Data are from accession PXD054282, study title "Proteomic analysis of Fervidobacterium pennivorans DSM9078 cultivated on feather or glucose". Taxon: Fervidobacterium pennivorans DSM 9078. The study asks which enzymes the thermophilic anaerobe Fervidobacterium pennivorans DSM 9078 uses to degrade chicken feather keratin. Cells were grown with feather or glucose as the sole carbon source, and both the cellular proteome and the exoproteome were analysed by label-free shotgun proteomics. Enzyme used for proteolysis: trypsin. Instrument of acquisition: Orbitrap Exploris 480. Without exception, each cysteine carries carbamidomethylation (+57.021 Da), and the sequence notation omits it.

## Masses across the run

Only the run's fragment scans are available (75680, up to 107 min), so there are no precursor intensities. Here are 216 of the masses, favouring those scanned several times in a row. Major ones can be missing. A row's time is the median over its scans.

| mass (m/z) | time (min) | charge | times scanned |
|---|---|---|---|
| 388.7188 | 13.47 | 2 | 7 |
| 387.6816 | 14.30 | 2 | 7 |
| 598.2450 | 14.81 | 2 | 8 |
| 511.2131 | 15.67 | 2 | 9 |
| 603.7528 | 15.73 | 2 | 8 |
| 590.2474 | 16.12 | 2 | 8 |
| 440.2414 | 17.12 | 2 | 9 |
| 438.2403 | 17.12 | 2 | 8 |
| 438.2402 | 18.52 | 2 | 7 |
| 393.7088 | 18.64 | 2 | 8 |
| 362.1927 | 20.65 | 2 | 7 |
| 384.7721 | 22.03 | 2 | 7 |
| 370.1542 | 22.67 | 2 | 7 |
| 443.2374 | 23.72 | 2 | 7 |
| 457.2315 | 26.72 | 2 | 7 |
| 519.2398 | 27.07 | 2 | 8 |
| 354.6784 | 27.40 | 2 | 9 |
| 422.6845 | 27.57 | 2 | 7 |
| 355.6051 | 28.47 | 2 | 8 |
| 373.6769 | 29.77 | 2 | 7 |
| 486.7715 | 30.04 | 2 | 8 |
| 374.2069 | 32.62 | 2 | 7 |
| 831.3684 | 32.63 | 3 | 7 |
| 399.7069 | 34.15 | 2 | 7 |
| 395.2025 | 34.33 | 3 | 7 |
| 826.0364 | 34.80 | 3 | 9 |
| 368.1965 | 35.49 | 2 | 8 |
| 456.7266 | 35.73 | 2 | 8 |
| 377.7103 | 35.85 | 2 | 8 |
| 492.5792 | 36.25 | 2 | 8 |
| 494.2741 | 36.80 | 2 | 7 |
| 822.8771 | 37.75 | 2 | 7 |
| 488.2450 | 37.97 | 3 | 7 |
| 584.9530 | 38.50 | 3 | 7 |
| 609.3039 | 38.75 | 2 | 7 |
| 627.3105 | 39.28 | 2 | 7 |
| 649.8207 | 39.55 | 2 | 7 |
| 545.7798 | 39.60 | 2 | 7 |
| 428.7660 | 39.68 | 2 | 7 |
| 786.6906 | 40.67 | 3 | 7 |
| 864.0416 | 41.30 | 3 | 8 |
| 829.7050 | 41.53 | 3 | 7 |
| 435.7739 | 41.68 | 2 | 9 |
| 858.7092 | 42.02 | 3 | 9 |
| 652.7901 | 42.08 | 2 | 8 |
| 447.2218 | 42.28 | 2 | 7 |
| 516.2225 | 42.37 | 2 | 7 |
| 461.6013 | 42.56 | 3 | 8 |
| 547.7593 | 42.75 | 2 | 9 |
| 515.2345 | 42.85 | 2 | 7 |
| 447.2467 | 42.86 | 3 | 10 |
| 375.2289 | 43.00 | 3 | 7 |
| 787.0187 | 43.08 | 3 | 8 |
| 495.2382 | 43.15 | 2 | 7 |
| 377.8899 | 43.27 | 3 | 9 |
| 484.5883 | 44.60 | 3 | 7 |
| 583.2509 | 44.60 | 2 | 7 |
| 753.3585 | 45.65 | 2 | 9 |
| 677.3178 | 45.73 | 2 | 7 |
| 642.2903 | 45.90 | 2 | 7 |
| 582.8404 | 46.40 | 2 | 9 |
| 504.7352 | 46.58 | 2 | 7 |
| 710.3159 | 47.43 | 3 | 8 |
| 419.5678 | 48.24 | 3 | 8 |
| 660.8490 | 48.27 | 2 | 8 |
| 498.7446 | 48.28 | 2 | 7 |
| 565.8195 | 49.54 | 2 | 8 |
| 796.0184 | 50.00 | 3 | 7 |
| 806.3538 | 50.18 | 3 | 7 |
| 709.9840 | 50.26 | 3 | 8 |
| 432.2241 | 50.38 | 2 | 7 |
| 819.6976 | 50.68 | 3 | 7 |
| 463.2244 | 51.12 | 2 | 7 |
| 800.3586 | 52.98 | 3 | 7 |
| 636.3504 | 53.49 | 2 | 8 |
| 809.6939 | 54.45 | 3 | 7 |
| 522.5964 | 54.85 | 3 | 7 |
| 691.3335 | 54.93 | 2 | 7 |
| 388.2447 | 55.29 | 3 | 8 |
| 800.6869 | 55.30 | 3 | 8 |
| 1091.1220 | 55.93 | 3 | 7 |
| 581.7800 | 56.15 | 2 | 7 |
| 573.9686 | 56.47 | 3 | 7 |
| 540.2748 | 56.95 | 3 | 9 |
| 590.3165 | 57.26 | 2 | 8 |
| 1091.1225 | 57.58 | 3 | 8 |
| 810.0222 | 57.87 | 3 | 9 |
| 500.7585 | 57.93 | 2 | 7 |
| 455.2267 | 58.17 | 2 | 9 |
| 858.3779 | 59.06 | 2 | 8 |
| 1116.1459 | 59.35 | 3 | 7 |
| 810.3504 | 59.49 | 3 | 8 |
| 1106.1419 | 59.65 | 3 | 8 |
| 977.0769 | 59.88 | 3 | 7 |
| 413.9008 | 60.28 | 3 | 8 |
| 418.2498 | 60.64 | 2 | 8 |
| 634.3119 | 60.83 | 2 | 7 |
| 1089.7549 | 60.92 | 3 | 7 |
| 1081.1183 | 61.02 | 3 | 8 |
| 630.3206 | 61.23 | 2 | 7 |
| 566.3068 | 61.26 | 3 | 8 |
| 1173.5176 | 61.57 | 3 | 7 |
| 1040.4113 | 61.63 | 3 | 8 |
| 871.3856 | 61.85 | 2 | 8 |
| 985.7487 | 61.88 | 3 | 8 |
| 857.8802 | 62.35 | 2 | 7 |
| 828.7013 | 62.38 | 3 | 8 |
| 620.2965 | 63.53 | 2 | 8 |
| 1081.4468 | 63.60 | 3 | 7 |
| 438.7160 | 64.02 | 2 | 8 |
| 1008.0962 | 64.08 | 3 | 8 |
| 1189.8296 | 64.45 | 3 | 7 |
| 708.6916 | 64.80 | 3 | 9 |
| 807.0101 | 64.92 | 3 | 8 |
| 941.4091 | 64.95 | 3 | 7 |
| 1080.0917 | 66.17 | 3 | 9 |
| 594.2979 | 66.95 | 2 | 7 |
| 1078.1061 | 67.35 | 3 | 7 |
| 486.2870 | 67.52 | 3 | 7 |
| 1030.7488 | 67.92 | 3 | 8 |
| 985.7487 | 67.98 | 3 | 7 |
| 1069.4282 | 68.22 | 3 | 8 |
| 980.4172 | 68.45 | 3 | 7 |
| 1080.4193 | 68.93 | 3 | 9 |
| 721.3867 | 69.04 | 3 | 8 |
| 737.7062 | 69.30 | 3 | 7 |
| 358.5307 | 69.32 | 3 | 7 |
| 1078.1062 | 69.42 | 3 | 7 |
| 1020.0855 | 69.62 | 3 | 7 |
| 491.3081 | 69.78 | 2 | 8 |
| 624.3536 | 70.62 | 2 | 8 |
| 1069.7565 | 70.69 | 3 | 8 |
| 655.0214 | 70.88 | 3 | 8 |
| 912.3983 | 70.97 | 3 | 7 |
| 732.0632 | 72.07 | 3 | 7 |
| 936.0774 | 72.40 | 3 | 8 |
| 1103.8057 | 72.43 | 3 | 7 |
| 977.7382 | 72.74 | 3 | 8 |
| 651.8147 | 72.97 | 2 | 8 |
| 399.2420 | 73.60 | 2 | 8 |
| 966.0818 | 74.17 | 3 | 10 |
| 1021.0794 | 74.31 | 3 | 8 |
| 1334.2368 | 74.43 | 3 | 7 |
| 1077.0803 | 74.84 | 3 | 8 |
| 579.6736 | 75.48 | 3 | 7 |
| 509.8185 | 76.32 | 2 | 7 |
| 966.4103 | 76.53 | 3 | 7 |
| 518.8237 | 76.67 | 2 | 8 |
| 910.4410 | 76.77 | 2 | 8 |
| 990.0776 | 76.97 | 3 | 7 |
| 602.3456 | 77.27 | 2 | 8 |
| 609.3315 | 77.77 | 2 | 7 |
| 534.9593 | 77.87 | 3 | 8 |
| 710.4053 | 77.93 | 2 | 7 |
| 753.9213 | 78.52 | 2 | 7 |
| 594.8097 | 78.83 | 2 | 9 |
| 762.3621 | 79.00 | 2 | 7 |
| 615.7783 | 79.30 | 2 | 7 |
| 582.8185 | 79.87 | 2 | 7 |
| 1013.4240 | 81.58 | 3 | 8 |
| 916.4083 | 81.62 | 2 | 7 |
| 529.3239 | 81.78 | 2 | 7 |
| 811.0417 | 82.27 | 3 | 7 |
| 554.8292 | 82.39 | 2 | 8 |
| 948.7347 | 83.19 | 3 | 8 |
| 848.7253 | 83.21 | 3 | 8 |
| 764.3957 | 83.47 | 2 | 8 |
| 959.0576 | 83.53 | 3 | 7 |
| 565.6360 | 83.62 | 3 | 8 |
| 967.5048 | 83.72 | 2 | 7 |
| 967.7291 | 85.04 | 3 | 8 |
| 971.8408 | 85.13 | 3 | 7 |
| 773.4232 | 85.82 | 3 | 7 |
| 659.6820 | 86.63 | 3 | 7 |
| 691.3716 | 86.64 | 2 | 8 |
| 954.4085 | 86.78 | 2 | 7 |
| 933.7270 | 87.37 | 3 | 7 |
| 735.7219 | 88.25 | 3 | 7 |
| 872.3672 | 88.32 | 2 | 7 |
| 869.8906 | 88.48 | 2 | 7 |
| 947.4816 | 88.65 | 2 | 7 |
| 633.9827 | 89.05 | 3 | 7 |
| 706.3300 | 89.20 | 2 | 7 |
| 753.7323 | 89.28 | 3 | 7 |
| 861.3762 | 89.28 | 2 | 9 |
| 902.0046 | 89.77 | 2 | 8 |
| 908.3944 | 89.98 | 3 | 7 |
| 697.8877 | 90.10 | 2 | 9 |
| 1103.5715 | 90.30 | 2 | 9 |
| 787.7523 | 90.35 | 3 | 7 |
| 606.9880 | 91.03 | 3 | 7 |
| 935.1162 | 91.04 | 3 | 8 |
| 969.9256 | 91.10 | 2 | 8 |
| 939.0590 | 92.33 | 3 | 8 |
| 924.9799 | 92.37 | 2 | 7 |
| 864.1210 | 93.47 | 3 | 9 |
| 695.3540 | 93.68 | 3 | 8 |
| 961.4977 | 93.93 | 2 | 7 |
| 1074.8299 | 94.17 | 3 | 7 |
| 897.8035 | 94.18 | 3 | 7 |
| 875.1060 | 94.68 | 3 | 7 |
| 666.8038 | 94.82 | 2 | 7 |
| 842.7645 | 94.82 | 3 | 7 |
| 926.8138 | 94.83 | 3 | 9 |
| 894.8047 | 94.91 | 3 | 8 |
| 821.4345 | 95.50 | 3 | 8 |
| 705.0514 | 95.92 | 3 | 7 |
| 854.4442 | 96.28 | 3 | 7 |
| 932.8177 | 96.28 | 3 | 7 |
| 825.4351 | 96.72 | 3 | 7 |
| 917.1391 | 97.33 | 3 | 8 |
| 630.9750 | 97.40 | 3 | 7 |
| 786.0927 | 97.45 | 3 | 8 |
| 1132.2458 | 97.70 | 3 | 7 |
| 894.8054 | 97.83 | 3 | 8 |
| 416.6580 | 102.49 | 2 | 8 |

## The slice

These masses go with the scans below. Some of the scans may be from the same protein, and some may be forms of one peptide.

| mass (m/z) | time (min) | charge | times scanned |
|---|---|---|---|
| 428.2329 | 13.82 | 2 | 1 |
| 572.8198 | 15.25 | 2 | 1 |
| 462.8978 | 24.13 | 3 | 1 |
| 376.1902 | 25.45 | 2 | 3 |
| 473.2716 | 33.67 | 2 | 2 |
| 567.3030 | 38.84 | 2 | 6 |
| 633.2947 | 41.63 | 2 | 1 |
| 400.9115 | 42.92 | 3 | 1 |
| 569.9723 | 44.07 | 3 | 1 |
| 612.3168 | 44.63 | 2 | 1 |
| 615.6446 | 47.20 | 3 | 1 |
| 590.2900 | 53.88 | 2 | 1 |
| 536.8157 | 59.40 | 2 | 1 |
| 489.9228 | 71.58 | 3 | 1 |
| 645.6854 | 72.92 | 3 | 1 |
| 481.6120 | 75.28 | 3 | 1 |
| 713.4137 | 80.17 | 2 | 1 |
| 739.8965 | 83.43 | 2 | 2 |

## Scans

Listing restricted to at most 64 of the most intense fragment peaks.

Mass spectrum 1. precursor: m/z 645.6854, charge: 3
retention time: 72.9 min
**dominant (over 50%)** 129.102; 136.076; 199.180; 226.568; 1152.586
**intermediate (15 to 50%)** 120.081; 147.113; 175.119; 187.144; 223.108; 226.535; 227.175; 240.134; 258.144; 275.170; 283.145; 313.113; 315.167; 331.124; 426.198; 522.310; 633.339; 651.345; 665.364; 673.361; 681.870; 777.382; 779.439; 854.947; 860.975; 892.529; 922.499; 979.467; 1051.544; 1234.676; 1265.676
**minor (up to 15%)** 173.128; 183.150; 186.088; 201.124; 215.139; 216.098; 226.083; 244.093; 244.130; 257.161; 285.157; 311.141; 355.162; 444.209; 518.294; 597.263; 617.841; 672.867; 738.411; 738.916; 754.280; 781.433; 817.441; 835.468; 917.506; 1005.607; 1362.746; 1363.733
Matched peaks: y1 +K (147.113), y2 +Q (275.170), y4 +KD (518.294), y5 +F (665.364), y7 +GI (835.468), y8 +S (922.499), y9 +E (1051.544), y10 +T (1152.586), y11 +I (1265.676), y11++ (633.339), y15++ (854.947), b2 +IL (227.175), y1-H2O (129.102), y2-H2O (257.161), y2-NH3 (258.144), a2 (199.180), internal ENS-H2O (313.113), internal NSI (315.167), internal ENS (331.124), internal LENS (444.209), Imm-F (120.081)
Candidates:
* ILENSIITESGIFKDQK - 99%

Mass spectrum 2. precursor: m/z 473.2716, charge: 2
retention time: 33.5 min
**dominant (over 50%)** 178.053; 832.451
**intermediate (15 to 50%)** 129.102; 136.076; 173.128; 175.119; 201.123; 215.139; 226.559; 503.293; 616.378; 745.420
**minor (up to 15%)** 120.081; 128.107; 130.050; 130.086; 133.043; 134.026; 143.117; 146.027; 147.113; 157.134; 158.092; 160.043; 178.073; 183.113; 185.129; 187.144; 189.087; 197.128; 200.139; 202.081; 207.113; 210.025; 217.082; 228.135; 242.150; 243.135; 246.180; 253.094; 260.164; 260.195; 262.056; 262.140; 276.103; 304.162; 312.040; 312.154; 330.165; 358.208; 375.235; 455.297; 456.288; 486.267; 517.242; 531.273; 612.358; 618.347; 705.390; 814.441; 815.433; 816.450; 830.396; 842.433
Matched peaks: y1 +R (175.119), y3 +SI (375.235), y4 +Q (503.293), y5 +I (616.378), y6 +E (745.420), y7 +S (832.451), b2 +IS (201.123), b3 +E (330.165), y1-NH3 (158.092), y3-NH3 (358.208), y4-NH3 (486.267), y7-H2O (814.441), y7-NH3 (815.433), b2-H2O (183.113), b3-H2O (312.154), a2 (173.128), internal SE-CO (189.087), internal EI-CO (215.139), internal SE (217.082), internal IQ (242.150), internal EI (243.135)
Candidates:
* ISEIQSIR - 99%

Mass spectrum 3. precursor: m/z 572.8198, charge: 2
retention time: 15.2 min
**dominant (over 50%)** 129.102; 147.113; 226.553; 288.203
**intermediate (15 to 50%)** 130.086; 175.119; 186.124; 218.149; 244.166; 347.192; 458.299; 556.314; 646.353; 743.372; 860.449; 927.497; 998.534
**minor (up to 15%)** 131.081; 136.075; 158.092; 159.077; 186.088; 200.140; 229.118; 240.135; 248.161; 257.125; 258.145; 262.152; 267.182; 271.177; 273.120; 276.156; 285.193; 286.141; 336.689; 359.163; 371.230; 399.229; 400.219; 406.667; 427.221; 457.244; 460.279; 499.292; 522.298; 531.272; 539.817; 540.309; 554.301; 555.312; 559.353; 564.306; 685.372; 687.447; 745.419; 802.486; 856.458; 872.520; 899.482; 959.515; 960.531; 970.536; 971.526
Matched peaks: y1 +K (147.113), y2 +A (218.149), b6 (743.372), b7 +I (856.458), b8 +A (927.497), b9 +A (998.534), y1-H2O (129.102), y1-NH3 (130.086), y2-H2O (200.140), y3-H2O (271.177), a9 (970.536), precursor-NH3++ (564.306)
Candidates:
* IREQSEIAAK - 99%

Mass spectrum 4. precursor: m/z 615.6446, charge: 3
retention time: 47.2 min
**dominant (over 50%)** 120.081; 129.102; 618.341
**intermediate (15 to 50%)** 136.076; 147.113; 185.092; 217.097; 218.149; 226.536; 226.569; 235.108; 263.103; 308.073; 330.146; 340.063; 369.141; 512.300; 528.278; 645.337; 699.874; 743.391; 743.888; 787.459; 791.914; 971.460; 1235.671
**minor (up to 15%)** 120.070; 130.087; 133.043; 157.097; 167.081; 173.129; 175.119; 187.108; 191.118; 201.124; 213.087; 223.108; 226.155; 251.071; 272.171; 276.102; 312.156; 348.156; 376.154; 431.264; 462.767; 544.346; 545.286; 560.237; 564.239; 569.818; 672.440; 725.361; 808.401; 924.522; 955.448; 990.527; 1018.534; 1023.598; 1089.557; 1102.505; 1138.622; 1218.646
Matched peaks: none made
Candidates: no confident match

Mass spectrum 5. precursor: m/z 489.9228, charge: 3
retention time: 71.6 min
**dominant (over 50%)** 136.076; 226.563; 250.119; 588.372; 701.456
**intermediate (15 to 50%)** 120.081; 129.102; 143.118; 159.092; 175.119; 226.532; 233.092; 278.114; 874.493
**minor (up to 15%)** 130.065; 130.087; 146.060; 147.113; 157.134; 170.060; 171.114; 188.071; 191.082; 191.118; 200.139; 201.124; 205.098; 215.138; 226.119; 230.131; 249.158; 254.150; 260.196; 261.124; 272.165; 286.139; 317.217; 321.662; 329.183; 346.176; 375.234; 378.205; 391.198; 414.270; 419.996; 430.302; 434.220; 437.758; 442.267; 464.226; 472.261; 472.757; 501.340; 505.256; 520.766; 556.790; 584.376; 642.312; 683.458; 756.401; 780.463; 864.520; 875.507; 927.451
Matched peaks: y1 +R (175.119), y4 +GCL (505.256), y5 +H (642.312), y5++ (321.662), y6++ +I (378.205), y8 +GD (927.451), y8++ (464.226), y9++ +I (520.766), b2 +GL (171.114), a2 (143.118), Imm-W (159.092)
Candidates:
* GLWAIGDIHGCLR - 99%
Probable co-eluting peptide: NYLSALGIK (2+), giving y1 (147.113), y2 (260.196), b2 (278.114), y3 (317.217), b3 (391.198), y4 (430.302), y5 (501.340), y6 (588.372), y7 (701.456), y8 (864.520)

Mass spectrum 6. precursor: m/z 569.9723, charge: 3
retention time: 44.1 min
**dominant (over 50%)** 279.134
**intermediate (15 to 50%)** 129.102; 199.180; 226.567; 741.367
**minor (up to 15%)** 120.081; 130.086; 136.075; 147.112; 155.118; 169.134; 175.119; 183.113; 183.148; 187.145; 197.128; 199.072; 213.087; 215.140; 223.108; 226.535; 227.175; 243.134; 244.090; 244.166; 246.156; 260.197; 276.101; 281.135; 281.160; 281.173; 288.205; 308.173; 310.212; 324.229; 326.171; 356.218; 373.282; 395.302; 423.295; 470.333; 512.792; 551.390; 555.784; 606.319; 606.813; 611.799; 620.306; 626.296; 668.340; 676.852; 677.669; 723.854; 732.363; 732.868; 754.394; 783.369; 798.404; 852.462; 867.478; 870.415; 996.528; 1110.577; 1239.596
Matched peaks: y1 +R (175.119), y2 +A (246.156), y5 +NHE (626.296), y6 +K (754.394), y7 +I (867.478), y8 +E (996.528), y9 +N (1110.577), y9++ (555.784), y10 +E (1239.596), y10++ (620.306), y11++ +L (676.852), y12++ +E (741.367), b2 +LI (227.175), b3 +E (356.218), y10-NH3++ (611.799), y11-NH3++ (668.340), y12-H2O++ (732.363), y12-NH3++ (732.868), a2 (199.180)
Candidates:
* LIELENEIKNHEAR - 99%

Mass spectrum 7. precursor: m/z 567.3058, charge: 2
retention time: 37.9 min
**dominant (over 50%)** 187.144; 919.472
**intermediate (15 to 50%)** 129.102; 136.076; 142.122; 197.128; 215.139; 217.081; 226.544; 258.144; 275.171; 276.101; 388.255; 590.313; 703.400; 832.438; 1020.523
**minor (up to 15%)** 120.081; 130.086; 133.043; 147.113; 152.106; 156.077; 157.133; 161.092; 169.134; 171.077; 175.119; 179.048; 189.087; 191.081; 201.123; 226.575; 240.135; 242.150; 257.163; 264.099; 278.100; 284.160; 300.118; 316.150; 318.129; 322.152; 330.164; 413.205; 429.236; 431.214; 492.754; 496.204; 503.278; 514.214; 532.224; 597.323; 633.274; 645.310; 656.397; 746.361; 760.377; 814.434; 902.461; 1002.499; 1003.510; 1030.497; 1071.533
Matched peaks: y1 +K (147.113), y2 +Q (275.171), y3 +I (388.255), y4 +D (503.278), y5 +S (590.313), y6 +L (703.400), y7 +E (832.438), y8 +S (919.472), y9 +T (1020.523), b2 +IT (215.139), b4 +SE (431.214), b7 +LSD (746.361), y1-H2O (129.102), y1-NH3 (130.086), y2-H2O (257.163), y2-NH3 (258.144), y7-H2O (814.434), y9-H2O (1002.499), b2-H2O (197.128), b3-H2O (284.160), b4-H2O (413.205), a2 (187.144), internal TS-CO (161.092), internal TS-H2O (171.077), internal TS (189.087), internal LS (201.123), internal SE (217.081), internal IQ (242.150), internal TSE-H2O (300.118), internal LSD (316.150), internal TSE (318.129), internal SEL (330.164), internal LSDI (429.236), y9-H2O M+1 (1003.510)
Candidates:
* ITSELSDIQK - 99%

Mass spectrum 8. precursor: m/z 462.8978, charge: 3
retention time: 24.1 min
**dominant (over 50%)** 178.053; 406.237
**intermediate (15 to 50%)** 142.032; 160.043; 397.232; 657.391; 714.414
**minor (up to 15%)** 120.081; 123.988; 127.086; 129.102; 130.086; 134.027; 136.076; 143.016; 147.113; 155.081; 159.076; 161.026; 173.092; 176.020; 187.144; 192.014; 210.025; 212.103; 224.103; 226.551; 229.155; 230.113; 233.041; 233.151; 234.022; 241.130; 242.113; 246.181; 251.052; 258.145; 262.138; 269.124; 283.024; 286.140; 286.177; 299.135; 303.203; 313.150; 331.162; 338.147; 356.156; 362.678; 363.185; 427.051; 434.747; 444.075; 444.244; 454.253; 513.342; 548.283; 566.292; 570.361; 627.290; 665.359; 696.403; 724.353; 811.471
Matched peaks: y1 +K (147.113), y3 +SE (363.185), y5 +YT (627.290), y6 +P (724.353), y6++ (362.678), y1-H2O (129.102), y1-NH3 (130.086), y2-H2O (258.145), y3-H2O++ (173.092), y4-NH3++ (224.103), Imm-Y (136.076)
Candidates:
* LKEYEPYTSEK - 90%

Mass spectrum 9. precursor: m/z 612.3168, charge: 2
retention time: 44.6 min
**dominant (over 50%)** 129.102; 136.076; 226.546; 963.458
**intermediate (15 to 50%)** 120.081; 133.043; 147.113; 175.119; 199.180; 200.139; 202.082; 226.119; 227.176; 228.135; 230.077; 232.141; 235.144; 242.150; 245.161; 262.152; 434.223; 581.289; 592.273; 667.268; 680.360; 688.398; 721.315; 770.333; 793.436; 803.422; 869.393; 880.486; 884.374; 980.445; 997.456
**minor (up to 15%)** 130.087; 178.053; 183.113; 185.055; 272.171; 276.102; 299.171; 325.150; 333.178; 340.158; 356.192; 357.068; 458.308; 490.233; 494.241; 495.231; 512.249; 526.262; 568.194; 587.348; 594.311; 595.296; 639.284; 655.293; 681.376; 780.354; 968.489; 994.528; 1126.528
Matched peaks: y1 +R (175.119), y2 +S (262.152), y5 +SQD (592.273), y6 +E (721.315), y7 +Y (884.374), y8 +I (997.456), b2 +IL (227.176), y8-NH3 (980.445), y8-H2O++ (490.233), a2 (199.180), Imm-Y (136.076)
Candidates:
* ILIYESQDSR - 99%

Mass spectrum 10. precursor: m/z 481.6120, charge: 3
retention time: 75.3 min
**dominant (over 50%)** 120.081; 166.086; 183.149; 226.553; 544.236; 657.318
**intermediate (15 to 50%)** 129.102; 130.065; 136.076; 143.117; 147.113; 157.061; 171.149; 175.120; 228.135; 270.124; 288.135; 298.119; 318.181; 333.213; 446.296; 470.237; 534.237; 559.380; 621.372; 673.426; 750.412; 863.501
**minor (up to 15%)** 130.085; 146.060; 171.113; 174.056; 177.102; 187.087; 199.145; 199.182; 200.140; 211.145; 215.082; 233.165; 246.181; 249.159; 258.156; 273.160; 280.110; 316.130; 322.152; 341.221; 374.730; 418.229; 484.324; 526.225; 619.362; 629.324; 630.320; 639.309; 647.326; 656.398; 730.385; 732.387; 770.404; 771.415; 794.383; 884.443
Matched peaks: y1 +K (147.113), y2 +V (246.181), y3 +S (333.213), y4 +L (446.296), y5 +L (559.380), y6 +N (673.426), b4 (544.236), b5 +L (657.318), b6 +L (770.404), b7 +N (884.443), y1-H2O (129.102), y1-NH3 (130.085), y6-NH3 (656.398), b4-H2O (526.225), b5-H2O (639.309), a2 (258.156), a5 (629.324), internal LLN (341.221)
Candidates:
* EREELLNLLSVK - 99%

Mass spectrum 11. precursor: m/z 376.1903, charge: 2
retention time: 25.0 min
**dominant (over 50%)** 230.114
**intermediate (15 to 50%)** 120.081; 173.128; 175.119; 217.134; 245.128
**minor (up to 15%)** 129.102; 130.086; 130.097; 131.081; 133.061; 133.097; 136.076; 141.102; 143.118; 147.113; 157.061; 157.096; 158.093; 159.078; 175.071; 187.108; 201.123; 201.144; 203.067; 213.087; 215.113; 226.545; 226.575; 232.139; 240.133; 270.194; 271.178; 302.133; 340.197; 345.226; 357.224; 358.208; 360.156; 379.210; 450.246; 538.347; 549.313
Matched peaks: y1 +R (175.119), y2 +G (232.139), y3 +F (379.210), y4 +A (450.246), y5 +V (549.313), b2 +SD (203.067), b3 +V (302.133), y1-NH3 (158.093), y2-NH3 (215.113), a2 (175.071), Imm-F (120.081)
Candidates:
* SDVAFGR - 98%

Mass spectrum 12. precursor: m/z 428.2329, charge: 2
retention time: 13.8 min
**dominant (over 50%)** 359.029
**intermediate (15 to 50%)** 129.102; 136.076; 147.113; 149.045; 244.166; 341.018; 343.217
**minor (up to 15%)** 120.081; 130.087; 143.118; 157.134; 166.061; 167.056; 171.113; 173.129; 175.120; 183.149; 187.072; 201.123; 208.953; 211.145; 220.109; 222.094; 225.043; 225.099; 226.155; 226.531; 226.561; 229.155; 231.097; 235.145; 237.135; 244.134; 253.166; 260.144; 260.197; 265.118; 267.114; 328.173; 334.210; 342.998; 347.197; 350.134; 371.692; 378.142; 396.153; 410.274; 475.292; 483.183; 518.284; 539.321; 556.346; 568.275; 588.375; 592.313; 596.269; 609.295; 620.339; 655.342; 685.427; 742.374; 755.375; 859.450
Matched peaks: y1 +K (147.113), y2 +L (260.197), y4 +EE (518.284), y5 +H (655.342), y5++ (328.173), y6 +S (742.374), y6++ (371.692), b2 +IS (201.123), b5 +HEE (596.269), y1-H2O (129.102), y1-NH3 (130.087), a2 (173.129), a5 (568.275)
Candidates:
* ISHEELK - 40%
* LSHEELK - 40%

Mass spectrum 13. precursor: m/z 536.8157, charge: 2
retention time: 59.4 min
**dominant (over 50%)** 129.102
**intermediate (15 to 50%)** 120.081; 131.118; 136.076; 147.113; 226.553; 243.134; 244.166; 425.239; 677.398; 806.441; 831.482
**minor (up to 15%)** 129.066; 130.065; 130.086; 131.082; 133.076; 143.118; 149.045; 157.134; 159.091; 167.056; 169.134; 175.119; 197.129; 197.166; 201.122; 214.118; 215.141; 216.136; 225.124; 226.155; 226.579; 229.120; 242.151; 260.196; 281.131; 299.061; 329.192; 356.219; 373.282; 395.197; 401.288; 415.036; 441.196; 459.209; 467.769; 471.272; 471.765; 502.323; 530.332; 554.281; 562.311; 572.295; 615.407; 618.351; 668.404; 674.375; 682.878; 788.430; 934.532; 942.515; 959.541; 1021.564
Matched peaks: y1 +K (147.113), y2 +L (260.196), y3 +L (373.282), y4 +E (502.323), y5 +I (615.407), y7 +SE (831.482), y8 +Q (959.541), b2 +IQ (242.151), y1-H2O (129.102), y1-NH3 (130.086), y8-NH3 (942.515), y8-H2O++ (471.272), y8-NH3++ (471.765), b2-NH3 (225.124), b4-NH3 (441.196), b5-NH3 (554.281)
Candidates:
* IQSEIELLK - 99%
Probable co-eluting peptide: KIELTSKEFEILR (3+), giving y1 (175.119), y3 (401.288), y4 (530.332), y5 (677.398), y6 (806.441), y7 (934.532), y8 (1021.564)

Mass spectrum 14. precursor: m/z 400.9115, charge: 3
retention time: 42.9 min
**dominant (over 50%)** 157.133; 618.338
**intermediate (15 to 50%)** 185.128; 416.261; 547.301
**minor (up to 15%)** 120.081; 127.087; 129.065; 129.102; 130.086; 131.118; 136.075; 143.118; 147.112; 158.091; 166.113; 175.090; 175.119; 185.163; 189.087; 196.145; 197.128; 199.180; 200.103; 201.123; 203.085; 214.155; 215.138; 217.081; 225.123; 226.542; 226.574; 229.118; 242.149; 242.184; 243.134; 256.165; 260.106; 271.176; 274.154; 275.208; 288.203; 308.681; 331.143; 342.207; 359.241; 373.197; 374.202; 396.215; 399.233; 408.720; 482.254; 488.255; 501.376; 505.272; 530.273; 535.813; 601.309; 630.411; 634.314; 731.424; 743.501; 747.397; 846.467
Compared with scan 13, this peptide measures about 128.10 Da heavier. The peaks in common include that scan's b2 and y1. Shifted by that mass: scan 13's y3 to 501.376 (y4 here), y4 to 630.411 (y5 here), y5 to 743.501 (y6 here).
Matched peaks: y1 +K (147.112), y2 +K (275.208), y4 +LL (501.376), y5 +E (630.411), y6 +I (743.501), b2 +IQ (242.149), y1-H2O (129.102), y1-NH3 (130.086), y9-NH3++ (535.813), b2-NH3 (225.123), a2 (214.155)
Candidates:
* IQSEIELLKK - 90%
Probable co-eluting peptide: ALAMGALR (2+), giving y1 (175.119), b2 (185.128), b3 (256.165), y2 (288.203), y3 (359.241), y4 (416.261), y5 (547.301), y6 (618.338), y7 (731.424)

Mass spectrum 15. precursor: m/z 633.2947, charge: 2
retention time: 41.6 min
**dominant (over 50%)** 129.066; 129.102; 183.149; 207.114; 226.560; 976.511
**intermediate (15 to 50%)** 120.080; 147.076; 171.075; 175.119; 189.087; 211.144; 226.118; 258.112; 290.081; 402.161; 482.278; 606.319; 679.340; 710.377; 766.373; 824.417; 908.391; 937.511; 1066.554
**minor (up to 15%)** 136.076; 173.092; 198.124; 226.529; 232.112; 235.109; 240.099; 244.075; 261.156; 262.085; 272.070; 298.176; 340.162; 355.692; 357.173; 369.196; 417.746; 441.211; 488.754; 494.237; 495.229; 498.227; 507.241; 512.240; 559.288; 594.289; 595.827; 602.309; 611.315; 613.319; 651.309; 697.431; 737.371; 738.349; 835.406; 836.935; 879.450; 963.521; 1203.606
Matched peaks: y2 +NK (261.156), y6 (679.340), y7 +S (766.373), y8 +I (879.450), y9 +P (976.511), y9++ (488.754), b2 +EC (290.081), y1-H2O (129.102), b2-H2O (272.070), a2 (262.085), Imm-F (120.080)
Candidates:
* ECPISPSSFNK - 99%
Probable co-eluting peptide: KVVEQLHELNPMLGHR (3+), giving y1 (175.119), y3 (369.196), y6 (710.377), y7 (824.417), b8 (963.521), y10 (1203.606)

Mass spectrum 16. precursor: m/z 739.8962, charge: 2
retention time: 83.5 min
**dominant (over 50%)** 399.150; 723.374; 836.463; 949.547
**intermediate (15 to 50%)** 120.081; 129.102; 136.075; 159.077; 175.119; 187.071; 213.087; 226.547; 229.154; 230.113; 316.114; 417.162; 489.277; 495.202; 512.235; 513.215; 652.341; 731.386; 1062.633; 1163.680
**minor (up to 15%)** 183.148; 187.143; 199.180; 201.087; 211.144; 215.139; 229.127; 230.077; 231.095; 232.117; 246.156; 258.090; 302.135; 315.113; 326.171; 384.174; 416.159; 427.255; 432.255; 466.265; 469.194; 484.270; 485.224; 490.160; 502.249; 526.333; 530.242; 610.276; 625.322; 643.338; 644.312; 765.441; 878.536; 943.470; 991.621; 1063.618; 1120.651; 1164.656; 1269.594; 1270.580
Matched peaks: none made
Candidates: unassigned

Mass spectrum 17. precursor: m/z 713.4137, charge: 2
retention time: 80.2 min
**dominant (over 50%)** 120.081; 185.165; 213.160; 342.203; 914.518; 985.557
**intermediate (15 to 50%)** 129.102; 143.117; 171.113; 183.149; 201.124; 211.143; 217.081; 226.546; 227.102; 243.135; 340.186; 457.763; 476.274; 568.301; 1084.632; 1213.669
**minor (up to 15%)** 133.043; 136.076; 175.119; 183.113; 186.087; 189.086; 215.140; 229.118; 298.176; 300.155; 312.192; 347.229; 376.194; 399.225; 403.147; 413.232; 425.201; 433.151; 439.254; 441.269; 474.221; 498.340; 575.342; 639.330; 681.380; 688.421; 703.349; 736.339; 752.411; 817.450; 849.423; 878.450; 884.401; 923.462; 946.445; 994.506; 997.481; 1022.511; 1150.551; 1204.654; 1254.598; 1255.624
Matched peaks: y3 +LSK (347.229), y4 +E (476.274), y5 +V (575.342), y6 +I (688.421), y8 +PE (914.518), y8++ (457.763), y9 +A (985.557), y10 +V (1084.632), y11 +E (1213.669), b2 +VL (213.160), b3 +E (342.203), b4 +V (441.269), y1-H2O (129.102), a2 (185.165), internal VA-CO (143.117), internal VA (171.113), internal LS-H2O (183.113), internal LS (201.124), internal LE-CO (215.140), internal PE (227.102), internal EV (229.118), internal LE (243.135), internal EVA (300.155), internal PEI (340.186), internal PEIV (439.254), internal PEIVE (568.301), internal PEIVEL (681.380)
Candidates:
* VLEVAPEIVELSK - 99%

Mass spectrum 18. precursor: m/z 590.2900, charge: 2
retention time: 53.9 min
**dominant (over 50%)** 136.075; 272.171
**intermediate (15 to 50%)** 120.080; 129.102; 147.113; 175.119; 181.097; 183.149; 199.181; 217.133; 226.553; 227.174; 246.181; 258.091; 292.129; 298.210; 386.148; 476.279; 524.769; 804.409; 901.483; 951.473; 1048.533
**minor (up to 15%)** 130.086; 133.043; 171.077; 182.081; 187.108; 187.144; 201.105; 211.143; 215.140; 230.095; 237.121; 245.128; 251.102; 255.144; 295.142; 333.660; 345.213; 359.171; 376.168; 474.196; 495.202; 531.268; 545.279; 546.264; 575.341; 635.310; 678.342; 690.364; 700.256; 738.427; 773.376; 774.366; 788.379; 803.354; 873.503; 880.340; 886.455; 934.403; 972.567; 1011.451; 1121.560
Matched peaks: y1 +K (147.113), y2 +V (246.181), y5 +VTE (575.341), y6 +D (690.364), y7 +N (804.409), y8 +F (951.473), y9 +P (1048.533), y9++ (524.769), b3 +MPF (376.168), b8 (934.403), y1-H2O (129.102), y1-NH3 (130.086), a2 (201.105), internal PFN (359.171), internal PFND (474.196), Imm-F (120.080)
Candidates:
* MPFNDVTEVK - 99%

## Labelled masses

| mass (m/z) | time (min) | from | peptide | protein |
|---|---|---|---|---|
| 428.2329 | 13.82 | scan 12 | ISHEELK (only a guess) | Rad50/SbcC-type AAA domain-containing protein (H9UDF9), if the peptide is right |
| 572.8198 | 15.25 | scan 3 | IREQSEIAAK | Rad50/SbcC-type AAA domain-containing protein (H9UDF9) |
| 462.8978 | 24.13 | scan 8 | LKEYEPYTSEK | Rad50/SbcC-type AAA domain-containing protein (H9UDF9) |
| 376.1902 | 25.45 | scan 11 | SDVAFGR | 23S rRNA (Uracil-5-)-methyltransferase RumA (H9UBH8) |
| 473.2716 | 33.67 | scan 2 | ISEIQSIR | Rad50/SbcC-type AAA domain-containing protein (H9UDF9) |
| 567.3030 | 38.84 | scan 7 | ITSELSDIQK | Rad50/SbcC-type AAA domain-containing protein (H9UDF9) |
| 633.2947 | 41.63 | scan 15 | ECPISPSSFNK | 23S rRNA (Uracil-5-)-methyltransferase RumA (H9UBH8) |
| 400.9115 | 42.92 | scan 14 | IQSEIELLKK | Rad50/SbcC-type AAA domain-containing protein (H9UDF9) |
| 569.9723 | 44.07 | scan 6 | LIELENEIKNHEAR | Rad50/SbcC-type AAA domain-containing protein (H9UDF9) |
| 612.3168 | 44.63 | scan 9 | ILIYESQDSR | Rad50/SbcC-type AAA domain-containing protein (H9UDF9) |
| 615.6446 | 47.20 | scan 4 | unlabelled | - |
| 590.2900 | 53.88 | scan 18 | MPFNDVTEVK | Rad50/SbcC-type AAA domain-containing protein (H9UDF9) |
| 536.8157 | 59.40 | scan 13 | IQSEIELLK | Rad50/SbcC-type AAA domain-containing protein (H9UDF9) |
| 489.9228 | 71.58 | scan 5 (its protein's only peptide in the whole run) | GLWAIGDIHGCLR | Phosphohydrolase (H9UCV4) (rests on one peptide) |
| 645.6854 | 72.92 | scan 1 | ILENSIITESGIFKDQK | Rad50/SbcC-type AAA domain-containing protein (H9UDF9) |
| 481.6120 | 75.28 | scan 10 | EREELLNLLSVK | Rad50/SbcC-type AAA domain-containing protein (H9UDF9) |
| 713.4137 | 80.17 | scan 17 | VLEVAPEIVELSK | 23S rRNA (Uracil-5-)-methyltransferase RumA (H9UBH8) |
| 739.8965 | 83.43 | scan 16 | unlabelled | - |

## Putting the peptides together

- Scans 1, 2, 3, 6, 7, 8, 9, 10, 13, 14 and 18: 11 peptides of Rad50/SbcC-type AAA domain-containing protein (Ferpe_1483, H9UDF9). These scans cover residues 136-143, 146-162, 202-211, 242-252, 256-269, 287-296, 301-310, 315-324, 404-413 and 464-475 of its 801 residues. Scan 12 may belong here too.
- Scans 11, 15 and 17: 3 peptides of 23S rRNA (Uracil-5-)-methyltransferase RumA (Ferpe_0753, H9UBH8). These scans cover residues 60-66 and 168-191 of its 456 residues.